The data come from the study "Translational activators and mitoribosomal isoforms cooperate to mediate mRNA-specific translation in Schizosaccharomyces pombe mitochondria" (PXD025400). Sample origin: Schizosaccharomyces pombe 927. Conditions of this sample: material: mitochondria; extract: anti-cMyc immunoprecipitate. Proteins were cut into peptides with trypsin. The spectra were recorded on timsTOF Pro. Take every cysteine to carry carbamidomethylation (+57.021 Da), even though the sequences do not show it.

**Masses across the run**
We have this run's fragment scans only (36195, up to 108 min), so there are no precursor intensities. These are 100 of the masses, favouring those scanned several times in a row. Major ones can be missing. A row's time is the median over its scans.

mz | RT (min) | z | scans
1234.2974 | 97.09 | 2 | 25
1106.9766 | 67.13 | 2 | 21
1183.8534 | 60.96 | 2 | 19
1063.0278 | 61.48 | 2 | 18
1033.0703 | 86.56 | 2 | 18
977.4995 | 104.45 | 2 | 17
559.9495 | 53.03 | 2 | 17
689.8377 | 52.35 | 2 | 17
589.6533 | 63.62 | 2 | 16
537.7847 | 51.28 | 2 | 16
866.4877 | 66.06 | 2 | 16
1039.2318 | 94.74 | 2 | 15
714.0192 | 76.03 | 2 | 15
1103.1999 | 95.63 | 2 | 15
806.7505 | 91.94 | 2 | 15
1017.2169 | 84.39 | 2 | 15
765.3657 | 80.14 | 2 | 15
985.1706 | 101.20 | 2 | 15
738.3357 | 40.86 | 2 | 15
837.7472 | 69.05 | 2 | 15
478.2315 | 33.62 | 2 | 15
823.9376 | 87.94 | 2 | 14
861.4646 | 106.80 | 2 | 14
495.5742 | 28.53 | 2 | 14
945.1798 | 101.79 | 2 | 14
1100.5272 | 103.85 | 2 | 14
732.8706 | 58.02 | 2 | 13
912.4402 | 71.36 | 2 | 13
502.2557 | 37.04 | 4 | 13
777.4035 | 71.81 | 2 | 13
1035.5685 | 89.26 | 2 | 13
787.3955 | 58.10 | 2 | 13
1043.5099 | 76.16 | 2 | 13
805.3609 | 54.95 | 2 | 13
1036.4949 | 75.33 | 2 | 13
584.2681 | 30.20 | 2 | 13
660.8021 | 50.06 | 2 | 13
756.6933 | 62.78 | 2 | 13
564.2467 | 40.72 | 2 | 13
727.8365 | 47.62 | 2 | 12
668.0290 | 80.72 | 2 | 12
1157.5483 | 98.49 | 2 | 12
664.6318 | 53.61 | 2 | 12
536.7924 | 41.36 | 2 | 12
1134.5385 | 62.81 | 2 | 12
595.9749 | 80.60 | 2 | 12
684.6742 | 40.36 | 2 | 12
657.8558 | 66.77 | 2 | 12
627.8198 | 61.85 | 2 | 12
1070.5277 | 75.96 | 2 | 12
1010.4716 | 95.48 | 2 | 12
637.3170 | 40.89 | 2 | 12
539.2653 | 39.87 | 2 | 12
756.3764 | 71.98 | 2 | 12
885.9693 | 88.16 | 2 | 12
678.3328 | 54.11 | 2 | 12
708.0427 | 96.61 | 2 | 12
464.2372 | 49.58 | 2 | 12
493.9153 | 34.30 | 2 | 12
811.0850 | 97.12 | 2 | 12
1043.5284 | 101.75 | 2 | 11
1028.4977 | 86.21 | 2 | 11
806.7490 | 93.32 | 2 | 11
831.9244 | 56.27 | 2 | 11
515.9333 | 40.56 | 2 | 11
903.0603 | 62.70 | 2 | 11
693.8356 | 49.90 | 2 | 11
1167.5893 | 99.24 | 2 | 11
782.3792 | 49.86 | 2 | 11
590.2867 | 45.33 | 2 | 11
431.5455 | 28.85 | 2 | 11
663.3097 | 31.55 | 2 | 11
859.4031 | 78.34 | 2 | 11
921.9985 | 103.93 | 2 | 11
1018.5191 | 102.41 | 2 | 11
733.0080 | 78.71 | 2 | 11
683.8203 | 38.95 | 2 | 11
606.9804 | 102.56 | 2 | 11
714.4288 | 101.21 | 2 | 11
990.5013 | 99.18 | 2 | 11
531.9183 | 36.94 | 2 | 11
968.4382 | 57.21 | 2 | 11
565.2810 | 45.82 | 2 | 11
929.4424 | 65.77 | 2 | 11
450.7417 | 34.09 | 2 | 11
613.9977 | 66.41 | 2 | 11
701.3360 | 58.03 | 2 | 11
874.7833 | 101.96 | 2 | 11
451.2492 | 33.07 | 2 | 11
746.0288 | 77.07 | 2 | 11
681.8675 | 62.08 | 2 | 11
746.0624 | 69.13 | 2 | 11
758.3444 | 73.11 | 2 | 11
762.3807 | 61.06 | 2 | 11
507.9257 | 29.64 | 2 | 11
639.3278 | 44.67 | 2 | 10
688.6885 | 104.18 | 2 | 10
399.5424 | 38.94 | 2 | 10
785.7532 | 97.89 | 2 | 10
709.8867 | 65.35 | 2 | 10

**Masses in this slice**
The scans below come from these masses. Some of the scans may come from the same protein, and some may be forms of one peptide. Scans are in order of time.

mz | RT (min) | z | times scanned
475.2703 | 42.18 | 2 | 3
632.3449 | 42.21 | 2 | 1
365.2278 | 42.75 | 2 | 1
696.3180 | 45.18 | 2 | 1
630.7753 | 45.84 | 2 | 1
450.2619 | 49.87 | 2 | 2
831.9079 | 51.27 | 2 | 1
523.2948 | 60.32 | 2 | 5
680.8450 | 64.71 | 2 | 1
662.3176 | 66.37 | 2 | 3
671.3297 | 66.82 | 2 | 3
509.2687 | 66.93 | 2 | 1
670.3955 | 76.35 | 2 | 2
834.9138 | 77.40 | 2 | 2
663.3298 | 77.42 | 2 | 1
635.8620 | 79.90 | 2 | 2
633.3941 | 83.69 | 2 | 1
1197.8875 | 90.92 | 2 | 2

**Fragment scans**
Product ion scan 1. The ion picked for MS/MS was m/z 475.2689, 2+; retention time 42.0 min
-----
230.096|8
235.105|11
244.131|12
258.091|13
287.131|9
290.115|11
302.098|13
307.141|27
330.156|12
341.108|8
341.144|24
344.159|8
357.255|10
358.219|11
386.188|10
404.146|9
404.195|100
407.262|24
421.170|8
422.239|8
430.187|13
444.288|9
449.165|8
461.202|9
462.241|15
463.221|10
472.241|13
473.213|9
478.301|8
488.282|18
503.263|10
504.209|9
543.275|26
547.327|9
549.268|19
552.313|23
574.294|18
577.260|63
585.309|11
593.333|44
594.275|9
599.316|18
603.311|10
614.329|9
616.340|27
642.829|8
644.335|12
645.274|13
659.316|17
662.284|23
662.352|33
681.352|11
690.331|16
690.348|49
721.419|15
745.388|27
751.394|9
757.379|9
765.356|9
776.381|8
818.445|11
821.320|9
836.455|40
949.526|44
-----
Proposed sequence: LDKDAFIK, probability 99%
Source protein: TPR repeat-containing protein P27G11.02 (SPAP27G11.02, Q9P7N6)
Annotation: 690.348: b6, 593.333: y5, 836.455: y7, 662.352: a6, 543.275: b5, 407.262: y3, 721.419: y6, 472.241: b4, 818.445: y7-H2O, 478.301: y4
Probably mixed in: GEDFVPCK/2 at m/z 476.21, with 302.098: b3, 307.141: y2, 404.195: y3, 449.165: b4, 503.263: y4, 765.356: y6

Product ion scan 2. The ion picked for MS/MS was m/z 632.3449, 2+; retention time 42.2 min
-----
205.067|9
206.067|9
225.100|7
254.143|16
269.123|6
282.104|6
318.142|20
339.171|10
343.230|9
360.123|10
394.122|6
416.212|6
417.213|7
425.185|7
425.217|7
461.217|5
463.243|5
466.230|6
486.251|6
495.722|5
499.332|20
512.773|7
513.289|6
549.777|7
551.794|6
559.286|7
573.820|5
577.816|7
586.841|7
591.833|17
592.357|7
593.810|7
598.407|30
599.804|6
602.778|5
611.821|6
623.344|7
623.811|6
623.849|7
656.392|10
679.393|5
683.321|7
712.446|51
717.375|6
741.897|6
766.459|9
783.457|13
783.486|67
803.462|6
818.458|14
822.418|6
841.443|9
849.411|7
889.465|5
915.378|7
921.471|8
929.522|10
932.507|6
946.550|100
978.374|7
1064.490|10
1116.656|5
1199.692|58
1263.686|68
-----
Proposed sequence: M[+15.9949]GLYANVRPVK, probability 99%
Source protein: Homoisocitrate dehydrogenase (lys12, O14104)
Annotation: 946.550: y8, 1263.686: precursor, 783.486: y7, 712.446: y6, 598.407: y5, 499.332: y4, 929.522: y8-NH3, 343.230: y3, 205.067: b2, 766.459: y7-NH3, 921.471: b8, 559.286: b10²⁺, 623.849: precursor-H2O²⁺ iso1, 623.344: precursor-H2O²⁺, 417.213: b4-CH4SO, 1116.656: y10

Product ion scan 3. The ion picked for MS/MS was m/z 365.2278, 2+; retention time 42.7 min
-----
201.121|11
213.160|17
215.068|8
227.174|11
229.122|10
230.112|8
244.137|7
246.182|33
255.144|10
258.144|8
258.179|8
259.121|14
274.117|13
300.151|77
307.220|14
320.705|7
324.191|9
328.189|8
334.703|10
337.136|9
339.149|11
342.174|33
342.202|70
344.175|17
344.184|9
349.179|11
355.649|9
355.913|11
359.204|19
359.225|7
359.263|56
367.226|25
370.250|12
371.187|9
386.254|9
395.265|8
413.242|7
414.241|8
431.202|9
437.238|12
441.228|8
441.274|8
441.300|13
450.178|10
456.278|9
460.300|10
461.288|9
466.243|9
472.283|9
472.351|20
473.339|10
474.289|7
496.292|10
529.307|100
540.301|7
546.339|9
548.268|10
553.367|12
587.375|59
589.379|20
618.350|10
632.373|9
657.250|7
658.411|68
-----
Proposed sequence: AADLIVK, probability 98%
Source protein: TPR repeat-containing protein P27G11.02 (SPAP27G11.02, Q9P7N6)
Annotation: 342.202: int DLI, 658.411: y6, 587.375: y5, 359.263: y3, 246.182: y2, 472.351: y4, 371.187: b4, 230.112: a3, 320.705: y6-H2O²⁺

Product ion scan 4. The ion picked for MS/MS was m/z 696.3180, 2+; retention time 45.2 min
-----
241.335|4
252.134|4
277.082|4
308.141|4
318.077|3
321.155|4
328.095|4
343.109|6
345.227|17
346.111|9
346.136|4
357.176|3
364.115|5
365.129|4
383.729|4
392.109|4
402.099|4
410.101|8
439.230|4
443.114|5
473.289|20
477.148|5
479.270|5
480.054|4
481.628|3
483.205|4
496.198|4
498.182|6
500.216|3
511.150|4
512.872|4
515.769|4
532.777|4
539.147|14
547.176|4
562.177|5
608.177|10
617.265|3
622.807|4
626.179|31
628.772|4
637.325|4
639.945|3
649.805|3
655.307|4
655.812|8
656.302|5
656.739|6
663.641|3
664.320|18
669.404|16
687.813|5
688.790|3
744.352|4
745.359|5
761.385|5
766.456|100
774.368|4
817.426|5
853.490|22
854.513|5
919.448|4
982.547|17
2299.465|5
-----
Proposed sequence: M[+15.9949]DM[+15.9949]ESPPVQGIR, probability 99%
Source protein: TPR repeat-containing protein P27G11.02 (SPAP27G11.02, Q9P7N6)
Annotation: 766.456: y7, 626.179: b5, 853.490: y8, 473.289: y4, 664.320: precursor-CH4SO²⁺, 982.547: y9, 345.227: y3, 669.404: y6, 539.147: b4, 608.177: b5-H2O, 410.101: b3, 364.115: int M[+15.9949]ES, 687.813: precursor-NH3²⁺, 511.150: a4, 392.109: int DM[+15.9949]E, 622.807: y11²⁺, 383.729: y7²⁺

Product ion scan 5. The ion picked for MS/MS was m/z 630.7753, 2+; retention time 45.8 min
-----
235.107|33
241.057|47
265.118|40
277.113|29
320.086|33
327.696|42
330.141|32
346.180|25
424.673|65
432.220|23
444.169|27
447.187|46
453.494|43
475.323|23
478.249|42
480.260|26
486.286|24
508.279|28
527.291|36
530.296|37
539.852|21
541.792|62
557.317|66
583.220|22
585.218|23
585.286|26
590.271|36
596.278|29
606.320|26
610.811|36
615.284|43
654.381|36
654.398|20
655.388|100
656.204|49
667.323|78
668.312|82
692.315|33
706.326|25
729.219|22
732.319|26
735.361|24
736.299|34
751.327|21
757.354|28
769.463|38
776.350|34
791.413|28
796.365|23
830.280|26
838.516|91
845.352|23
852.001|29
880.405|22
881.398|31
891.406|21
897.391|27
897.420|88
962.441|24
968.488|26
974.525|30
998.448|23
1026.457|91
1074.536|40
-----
Proposed sequence: SFETESSFGNR, probability 99%
Source protein: Uncharacterized transporter C18H10.16 (SPBC18H10.16, O60146)
Annotation: 1026.457: y9, 897.420: y8, 667.323: y6, 447.187: b4-H2O, 235.107: b2, 346.180: y3, 796.365: y7

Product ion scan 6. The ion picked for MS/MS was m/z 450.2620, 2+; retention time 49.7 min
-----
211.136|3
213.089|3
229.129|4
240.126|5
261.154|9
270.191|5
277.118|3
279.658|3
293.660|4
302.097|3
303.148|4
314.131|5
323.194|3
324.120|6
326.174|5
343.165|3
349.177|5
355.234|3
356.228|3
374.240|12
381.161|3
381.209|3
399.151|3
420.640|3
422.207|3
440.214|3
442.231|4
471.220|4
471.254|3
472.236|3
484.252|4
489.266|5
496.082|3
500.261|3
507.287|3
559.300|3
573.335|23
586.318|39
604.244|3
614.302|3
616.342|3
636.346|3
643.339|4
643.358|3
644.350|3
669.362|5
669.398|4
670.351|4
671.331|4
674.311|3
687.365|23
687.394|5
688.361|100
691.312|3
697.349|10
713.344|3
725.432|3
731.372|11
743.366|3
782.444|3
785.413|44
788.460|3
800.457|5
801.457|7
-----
Proposed sequence: VLTPDLGGK, probability 99%
Source protein: Homoisocitrate dehydrogenase (lys12, O14104)
Annotation: 586.318: y6, 687.365: y7, 374.240: y4, 261.154: y3, 489.266: y5, 314.131: int TPD, 669.362: y7-H2O, 800.457: y8, 293.660: y6²⁺, 670.351: y7-NH3, 440.214: int PDLGG, 471.254: y5-H2O, 356.228: y4-H2O, 782.444: y8-H2O, 472.236: y5-NH3

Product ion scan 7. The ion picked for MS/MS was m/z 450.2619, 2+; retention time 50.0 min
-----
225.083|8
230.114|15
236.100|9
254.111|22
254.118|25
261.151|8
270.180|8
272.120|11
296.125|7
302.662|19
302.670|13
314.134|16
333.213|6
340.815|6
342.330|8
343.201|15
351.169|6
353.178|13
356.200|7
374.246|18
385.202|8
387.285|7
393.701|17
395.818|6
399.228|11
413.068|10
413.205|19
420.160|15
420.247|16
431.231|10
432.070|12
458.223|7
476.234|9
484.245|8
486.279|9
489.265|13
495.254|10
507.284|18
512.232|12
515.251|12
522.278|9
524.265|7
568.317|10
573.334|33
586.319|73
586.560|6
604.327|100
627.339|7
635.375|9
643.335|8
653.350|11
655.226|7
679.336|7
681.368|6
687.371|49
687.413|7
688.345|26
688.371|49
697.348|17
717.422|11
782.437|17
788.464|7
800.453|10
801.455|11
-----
The same precursor as scan 6 and at about the same time. Shared peaks include that scan's y3, y4, y5, y6, y7 and y8.
Proposed sequence: VLTPDLGGK, probability 99%
Source protein: Homoisocitrate dehydrogenase (lys12, O14104)
Annotation: 586.319: y6, 687.371: y7, 374.246: y4, 782.437: y8-H2O, 314.134: int TPD, 489.265: y5, 800.453: y8, 568.317: y6-H2O, 261.151: y3, 296.125: int TPD-H2O

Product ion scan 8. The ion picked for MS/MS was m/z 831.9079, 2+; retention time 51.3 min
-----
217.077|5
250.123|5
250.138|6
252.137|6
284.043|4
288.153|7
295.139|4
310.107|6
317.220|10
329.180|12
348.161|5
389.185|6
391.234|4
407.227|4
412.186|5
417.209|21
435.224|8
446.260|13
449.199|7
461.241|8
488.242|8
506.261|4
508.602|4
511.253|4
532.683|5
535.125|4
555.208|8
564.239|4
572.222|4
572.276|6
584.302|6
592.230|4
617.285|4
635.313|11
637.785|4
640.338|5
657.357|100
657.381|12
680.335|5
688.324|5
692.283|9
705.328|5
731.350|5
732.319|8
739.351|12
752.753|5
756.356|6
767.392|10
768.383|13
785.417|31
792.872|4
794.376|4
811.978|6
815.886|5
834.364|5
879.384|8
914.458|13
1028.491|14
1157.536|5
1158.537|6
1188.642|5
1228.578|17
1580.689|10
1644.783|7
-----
Proposed sequence: SVTFAENEQPNEAVK, probability 99%
Source protein: Uncharacterized transporter C18H10.16 (SPBC18H10.16, O60146)
Annotation: 657.357: y6, 785.417: y7, 417.209: b4-H2O, 1228.578: y11, 1028.491: y9, 446.260: y4, 768.383: y7-NH3, 914.458: y8, 635.313: b6, 317.220: y3, 767.392: y7-H2O, 435.224: b4, 488.242: b5-H2O, 732.319: b7-NH3, 288.153: b3, 1158.537: y10 iso1, 688.324: y12²⁺, 731.350: b7-H2O, 640.338: y6-NH3, 1157.536: y10, 506.261: b5, 617.285: b6-H2O, 511.253: int PNEAV, 407.227: a4

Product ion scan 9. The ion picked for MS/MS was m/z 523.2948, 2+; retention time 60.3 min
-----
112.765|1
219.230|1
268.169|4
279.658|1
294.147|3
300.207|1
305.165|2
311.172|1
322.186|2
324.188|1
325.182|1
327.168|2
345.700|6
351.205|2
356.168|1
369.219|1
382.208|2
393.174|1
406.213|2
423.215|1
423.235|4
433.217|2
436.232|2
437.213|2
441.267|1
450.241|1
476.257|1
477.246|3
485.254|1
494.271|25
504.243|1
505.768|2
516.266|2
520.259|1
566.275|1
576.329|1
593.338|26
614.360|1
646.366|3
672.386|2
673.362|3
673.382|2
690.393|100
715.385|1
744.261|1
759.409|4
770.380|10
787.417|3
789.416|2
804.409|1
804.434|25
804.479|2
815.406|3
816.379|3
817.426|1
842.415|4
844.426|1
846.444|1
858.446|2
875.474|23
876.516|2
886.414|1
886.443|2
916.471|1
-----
Proposed sequence: GIANPVATFR, probability 99%
Source protein: Homoisocitrate dehydrogenase (lys12, O14104)
Annotation: 690.393: y6, 593.338: y5, 804.434: y7, 494.271: y4, 875.474: y8, 345.700: y6²⁺, 423.235: y3, 477.246: y4-NH3, 673.362: y6-NH3, 858.446: y8-NH3, 672.386: y6-H2O, 322.186: y2, 382.208: int ANPV, 476.257: y4-H2O, 311.172: int NPV

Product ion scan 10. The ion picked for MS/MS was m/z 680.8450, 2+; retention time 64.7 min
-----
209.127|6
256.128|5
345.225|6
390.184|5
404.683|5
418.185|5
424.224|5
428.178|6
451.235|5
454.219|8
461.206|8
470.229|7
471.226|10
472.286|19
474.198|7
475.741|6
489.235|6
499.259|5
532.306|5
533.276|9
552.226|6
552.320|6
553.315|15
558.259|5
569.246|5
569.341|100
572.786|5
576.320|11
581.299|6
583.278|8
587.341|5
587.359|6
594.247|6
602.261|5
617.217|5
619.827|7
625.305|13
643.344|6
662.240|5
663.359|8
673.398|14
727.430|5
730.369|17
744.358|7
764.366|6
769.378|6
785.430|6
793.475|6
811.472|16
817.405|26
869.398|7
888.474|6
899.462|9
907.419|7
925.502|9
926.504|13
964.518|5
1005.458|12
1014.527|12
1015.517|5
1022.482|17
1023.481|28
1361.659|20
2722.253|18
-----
Proposed sequence: SNSFNELPPLSR, probability 90%
Source protein: Uncharacterized transporter C18H10.16 (SPBC18H10.16, O60146)
Annotation: 569.341: y5, 472.286: y4, 811.472: y7, 925.502: y8, 552.320: y5-NH3, 662.240: b6-NH3

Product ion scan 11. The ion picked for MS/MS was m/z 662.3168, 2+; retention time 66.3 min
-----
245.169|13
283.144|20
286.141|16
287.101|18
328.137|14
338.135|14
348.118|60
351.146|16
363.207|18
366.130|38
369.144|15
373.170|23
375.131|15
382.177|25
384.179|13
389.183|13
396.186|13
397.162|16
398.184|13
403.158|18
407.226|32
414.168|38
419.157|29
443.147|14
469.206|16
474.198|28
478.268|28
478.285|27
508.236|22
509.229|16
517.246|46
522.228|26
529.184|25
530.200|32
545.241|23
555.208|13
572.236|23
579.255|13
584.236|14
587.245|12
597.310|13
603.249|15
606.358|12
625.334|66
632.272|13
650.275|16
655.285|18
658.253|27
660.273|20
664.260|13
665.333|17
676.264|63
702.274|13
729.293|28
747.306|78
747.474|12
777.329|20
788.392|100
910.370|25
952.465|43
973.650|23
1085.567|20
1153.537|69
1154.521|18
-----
Proposed sequence: AVDSYYFAYPK, probability 99%
Source protein: TPR repeat-containing protein P27G11.02 (SPAP27G11.02, Q9P7N6)
Annotation: 788.392: y6, 1153.537: y9, 625.334: y5, 348.118: int DSY-H2O, 414.168: int SYY, 366.130: int DSY, 407.226: y3, 478.268: y4, 382.177: int YFA, 373.170: b4, 545.241: int YYFA, 286.141: b3

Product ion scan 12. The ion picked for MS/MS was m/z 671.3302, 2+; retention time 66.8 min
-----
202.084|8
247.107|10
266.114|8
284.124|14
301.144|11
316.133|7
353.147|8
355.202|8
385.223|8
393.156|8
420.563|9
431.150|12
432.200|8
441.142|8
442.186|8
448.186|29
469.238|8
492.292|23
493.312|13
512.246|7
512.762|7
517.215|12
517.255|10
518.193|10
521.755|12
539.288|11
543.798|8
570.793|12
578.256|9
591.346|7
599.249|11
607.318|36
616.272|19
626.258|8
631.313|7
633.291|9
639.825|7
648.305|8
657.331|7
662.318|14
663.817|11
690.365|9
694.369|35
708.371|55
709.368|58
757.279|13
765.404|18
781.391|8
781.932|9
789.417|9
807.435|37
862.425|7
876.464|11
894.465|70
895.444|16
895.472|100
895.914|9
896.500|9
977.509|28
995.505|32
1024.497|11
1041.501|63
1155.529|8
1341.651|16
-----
Proposed sequence: SNVM[+15.9949]SVTDGLFR, probability 99%
Source protein: Homoisocitrate dehydrogenase (lys12, O14104)
Annotation: 894.465: y8, 1041.501: y9, 708.371: y6, 807.435: y7, 607.318: y5, 448.186: b4, 977.509: y9-CH4SO, 492.292: y4, 616.272: b6-H2O, 1341.651: precursor, 284.124: b3-NH3, 662.318: precursor-H2O²⁺, 570.793: y10²⁺, 876.464: y8-H2O, 518.193: b5-NH3, 789.417: y7-H2O, 202.084: b2, 512.246: y9-H2O²⁺

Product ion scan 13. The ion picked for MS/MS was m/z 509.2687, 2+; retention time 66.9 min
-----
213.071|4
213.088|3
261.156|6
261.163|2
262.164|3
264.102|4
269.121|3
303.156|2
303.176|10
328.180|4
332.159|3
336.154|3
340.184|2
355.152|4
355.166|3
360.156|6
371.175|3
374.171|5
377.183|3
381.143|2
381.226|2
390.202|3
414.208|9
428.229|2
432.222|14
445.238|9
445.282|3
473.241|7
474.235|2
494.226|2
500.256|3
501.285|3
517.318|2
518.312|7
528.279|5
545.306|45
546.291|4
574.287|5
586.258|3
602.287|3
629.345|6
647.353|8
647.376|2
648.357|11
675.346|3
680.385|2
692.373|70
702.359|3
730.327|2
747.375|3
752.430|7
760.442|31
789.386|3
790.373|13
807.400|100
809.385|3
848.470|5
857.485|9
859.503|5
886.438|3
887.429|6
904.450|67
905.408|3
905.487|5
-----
Proposed sequence: LPDFLEQR, probability 99%
Source protein: TPR repeat-containing protein P27G11.02 (SPAP27G11.02, Q9P7N6)
Annotation: 807.400: y6, 692.373: y5, 904.450: y7, 545.306: y4, 432.222: y3, 790.373: y6-NH3, 303.176: y2, 414.208: y3-H2O, 473.241: b4, 360.156: int PDF, 887.429: y7-NH3, 528.279: y4-NH3, 213.088: int PD, 789.386: y6-H2O, 390.202: int FLE, 886.438: y7-H2O, 602.287: int PDFLE, 675.346: y5-NH3

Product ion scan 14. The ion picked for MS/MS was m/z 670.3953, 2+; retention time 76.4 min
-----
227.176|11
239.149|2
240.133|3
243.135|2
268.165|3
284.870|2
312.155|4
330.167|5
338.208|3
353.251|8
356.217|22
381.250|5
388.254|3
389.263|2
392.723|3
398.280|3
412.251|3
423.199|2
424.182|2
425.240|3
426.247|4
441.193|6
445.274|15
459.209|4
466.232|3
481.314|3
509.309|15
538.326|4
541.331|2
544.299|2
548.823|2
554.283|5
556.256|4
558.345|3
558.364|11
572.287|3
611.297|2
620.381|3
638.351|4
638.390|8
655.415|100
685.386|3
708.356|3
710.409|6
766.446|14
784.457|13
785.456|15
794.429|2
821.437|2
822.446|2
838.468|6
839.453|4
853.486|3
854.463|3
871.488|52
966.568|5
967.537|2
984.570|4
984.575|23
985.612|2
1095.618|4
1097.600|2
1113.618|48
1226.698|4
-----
Proposed sequence: LIELSEPLGLQK, probability 99%
Source protein: TPR repeat-containing protein P27G11.02 (SPAP27G11.02, Q9P7N6)
Annotation: 655.415: y6, 871.488: y8, 1113.618: y10, 356.217: b3, 445.274: y4, 509.309: int PLGLQ, 766.446: y7-H2O, 784.457: y7, 227.176: b2, 558.364: y5, 638.390: y6-NH3, 966.568: y9-H2O, 330.167: int ELS, 381.250: int PLGL, 459.209: int ELSE, 984.570: y9, 538.326: b5-H2O, 1226.698: y11, 1095.618: y10-H2O, 312.155: int ELS-H2O, 268.165: int PLG, 854.463: y8-NH3, 388.254: y3, 685.386: b6, 853.486: y8-H2O, 338.208: b3-H2O, 541.331: y5-NH3, 967.537: y9-NH3, 243.135: int IE

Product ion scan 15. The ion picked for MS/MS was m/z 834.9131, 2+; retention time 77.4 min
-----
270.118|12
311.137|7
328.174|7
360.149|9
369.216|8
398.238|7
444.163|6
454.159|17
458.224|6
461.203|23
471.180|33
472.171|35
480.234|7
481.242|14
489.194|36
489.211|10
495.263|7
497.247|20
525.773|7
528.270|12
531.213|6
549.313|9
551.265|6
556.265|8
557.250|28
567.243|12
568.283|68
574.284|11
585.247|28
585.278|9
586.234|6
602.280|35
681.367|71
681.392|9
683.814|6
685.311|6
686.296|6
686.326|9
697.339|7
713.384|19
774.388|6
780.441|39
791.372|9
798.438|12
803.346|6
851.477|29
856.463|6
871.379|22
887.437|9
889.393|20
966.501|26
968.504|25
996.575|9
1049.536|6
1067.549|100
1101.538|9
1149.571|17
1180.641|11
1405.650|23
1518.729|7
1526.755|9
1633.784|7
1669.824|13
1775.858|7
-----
Proposed sequence: SGTNEITDAVLANIHN, probability 99%
Source protein: Homoisocitrate dehydrogenase (lys12, O14104)
Annotation: 1067.549: y10, 681.367: y6, 568.283: y5, 780.441: y7, 489.194: b5, 602.280: b6, 472.171: b5-NH3, 471.180: b5-H2O, 851.477: y8, 585.247: b6-NH3, 966.501: y9, 461.203: a5, 871.379: b9-H2O, 889.393: b9, 497.247: y4, 270.118: y2, 574.284: a6, 1180.641: y11, 1101.538: b11, 360.149: b4, 525.773: y10-NH3²⁺, 398.238: int VLAN, 1518.729: b15-H2O, 458.224: int TNEI, 1049.536: y10-H2O, 686.296: b7-NH3, 551.265: y5-NH3, 685.311: b7-H2O

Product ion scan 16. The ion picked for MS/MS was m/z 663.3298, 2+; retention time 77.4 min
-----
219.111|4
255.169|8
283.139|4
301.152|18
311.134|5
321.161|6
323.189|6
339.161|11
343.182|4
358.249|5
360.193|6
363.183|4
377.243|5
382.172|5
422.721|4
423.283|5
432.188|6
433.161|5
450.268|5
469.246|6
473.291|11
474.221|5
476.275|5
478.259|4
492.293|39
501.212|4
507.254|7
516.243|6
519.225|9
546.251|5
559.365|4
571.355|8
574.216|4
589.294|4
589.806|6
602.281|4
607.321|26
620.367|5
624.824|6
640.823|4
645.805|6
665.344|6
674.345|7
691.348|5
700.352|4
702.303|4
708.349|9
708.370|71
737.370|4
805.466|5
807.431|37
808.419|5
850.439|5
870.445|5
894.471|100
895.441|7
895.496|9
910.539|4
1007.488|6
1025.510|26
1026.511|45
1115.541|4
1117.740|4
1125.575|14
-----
Relative to scan 12, this peptide measures about 16.00 Da lighter. Shared peaks include scan 12's y4, y5, y6, y7 and y8. Moved by the same mass: scan 12's b4 to 432.188, y9 to 1025.510.
Proposed sequence: SNVMSVTDGLFR, probability 99%
Source protein: Homoisocitrate dehydrogenase (lys12, O14104)
Annotation: 894.471: y8, 708.370: y6, 492.293: y4, 807.431: y7, 1025.510: y9, 607.321: y5, 301.152: b3, 519.225: b5, 432.188: b4, 691.348: y6-NH3, 501.212: b5-H2O, 283.139: b3-H2O

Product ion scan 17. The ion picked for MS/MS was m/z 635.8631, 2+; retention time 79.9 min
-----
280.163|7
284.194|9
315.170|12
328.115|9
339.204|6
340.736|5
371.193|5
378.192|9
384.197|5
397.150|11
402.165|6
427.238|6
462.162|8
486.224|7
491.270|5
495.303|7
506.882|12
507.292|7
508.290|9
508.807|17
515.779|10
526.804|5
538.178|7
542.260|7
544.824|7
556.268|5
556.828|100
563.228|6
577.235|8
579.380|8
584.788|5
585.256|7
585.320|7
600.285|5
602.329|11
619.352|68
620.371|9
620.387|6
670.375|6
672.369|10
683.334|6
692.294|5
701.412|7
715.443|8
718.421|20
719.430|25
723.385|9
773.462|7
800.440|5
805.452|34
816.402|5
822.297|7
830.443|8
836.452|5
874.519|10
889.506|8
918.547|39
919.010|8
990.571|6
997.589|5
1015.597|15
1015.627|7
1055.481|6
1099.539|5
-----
Proposed sequence: SAPPLSVPLSFR, probability 99%
Source protein: Uncharacterized transporter C18H10.16 (SPBC18H10.16, O60146)
Annotation: 556.828: y10²⁺, 619.352: y5, 918.547: y8, 805.452: y7, 718.421: y6, 1015.597: y9, 602.329: y5-NH3, 997.589: y9-H2O

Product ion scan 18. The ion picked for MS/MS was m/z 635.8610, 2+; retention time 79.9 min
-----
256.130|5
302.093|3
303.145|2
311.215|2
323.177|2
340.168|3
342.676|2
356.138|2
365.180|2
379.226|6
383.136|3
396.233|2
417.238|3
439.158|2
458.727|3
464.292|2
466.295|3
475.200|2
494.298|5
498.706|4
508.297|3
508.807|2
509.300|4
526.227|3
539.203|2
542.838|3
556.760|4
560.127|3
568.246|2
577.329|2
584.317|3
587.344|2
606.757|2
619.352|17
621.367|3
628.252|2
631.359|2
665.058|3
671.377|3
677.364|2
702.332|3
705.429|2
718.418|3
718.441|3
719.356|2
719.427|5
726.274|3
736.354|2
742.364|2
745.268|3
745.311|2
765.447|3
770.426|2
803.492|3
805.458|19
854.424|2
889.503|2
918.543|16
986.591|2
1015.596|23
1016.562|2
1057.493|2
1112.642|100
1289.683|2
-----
The same precursor as scan 17 and at about the same time. Recurring here: that scan's y5, y6, y7, y8 and y9.
Proposed sequence: SAPPLSVPLSFR, probability 99%
Source protein: Uncharacterized transporter C18H10.16 (SPBC18H10.16, O60146)
Annotation: 1112.642: y10, 1015.596: y9, 805.458: y7, 619.352: y5, 918.543: y8, 494.298: int PPLSV, 256.130: b3, 718.418: y6, 508.297: y9²⁺

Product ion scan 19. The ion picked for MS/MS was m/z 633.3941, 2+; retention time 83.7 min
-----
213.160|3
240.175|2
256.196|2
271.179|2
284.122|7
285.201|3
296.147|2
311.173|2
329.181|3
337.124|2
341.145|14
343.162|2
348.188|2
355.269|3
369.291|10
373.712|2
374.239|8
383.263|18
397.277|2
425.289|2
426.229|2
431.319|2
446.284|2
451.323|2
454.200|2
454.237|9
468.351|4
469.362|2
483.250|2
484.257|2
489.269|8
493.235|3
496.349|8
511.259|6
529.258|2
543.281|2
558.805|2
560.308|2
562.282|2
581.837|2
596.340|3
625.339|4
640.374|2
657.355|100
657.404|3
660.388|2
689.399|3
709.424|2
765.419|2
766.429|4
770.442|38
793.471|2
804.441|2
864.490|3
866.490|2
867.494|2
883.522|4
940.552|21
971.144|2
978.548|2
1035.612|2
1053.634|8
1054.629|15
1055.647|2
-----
Proposed sequence: IVLGLIPADGIGK, probability 99%
Source protein: Homoisocitrate dehydrogenase (lys12, O14104)
Annotation: 657.355: y7, 770.442: y8, 940.552: y10, 383.263: b4, 341.145: int PADG, 489.269: y5, 374.239: y4, 496.349: b5, 1053.634: y11, 284.122: int PAD, 883.522: y9, 468.351: a5, 355.269: a4, 213.160: b2, 329.181: y7²⁺, 867.494: y9-NH3 iso1, 866.490: y9-NH3, 343.162: int DGIG, 543.281: y6-NH3, 560.308: y6, 1035.612: y11-H2O

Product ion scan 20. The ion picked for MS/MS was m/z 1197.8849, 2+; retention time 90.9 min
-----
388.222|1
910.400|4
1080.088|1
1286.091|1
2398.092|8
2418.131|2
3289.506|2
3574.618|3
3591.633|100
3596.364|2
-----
Proposed sequence: none found

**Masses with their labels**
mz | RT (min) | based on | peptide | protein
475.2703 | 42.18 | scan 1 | LDKDAFIK | SPAP27G11.02
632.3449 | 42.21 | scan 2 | M[+15.9949]GLYANVRPVK | lys12
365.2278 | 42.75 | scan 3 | AADLIVK | SPAP27G11.02
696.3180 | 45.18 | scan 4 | M[+15.9949]DM[+15.9949]ESPPVQGIR | SPAP27G11.02
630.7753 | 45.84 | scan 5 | SFETESSFGNR | SPBC18H10.16
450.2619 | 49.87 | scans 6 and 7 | VLTPDLGGK | lys12
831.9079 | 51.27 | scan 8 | SVTFAENEQPNEAVK | SPBC18H10.16
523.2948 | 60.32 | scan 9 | GIANPVATFR | lys12
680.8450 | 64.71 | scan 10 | SNSFNELPPLSR | SPBC18H10.16
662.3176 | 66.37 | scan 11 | AVDSYYFAYPK | SPAP27G11.02
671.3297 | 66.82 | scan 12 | SNVM[+15.9949]SVTDGLFR | lys12
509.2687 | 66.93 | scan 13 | LPDFLEQR | SPAP27G11.02
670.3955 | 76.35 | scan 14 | LIELSEPLGLQK | SPAP27G11.02
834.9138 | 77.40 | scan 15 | SGTNEITDAVLANIHN | lys12
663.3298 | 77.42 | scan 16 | SNVMSVTDGLFR | lys12
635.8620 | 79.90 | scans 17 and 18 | SAPPLSVPLSFR | SPBC18H10.16
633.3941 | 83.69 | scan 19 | IVLGLIPADGIGK | lys12
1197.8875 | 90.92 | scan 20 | unassigned | -

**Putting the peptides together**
- Scans 1, 3, 4, 11, 13 and 14: 6 peptides of TPR repeat-containing protein P27G11.02 (SPAP27G11.02, Q9P7N6). These scans cover residues 102-113, 143-150, 157-168, 173-179, 269-279 and 339-346 of its 356 residues.
- Scans 2, 6, 7, 9, 12, 15, 16 and 19: 6 peptides of Homoisocitrate dehydrogenase (lys12, O14104). These scans cover residues 7-19, 100-110, 197-208, 298-307 and 338-362 of its 362 residues.
- Scans 5, 8, 10, 17 and 18: 4 peptides of Uncharacterized transporter C18H10.16 (SPBC18H10.16, O60146). These scans cover residues 50-76, 892-903 and 913-923 of its 1050 residues.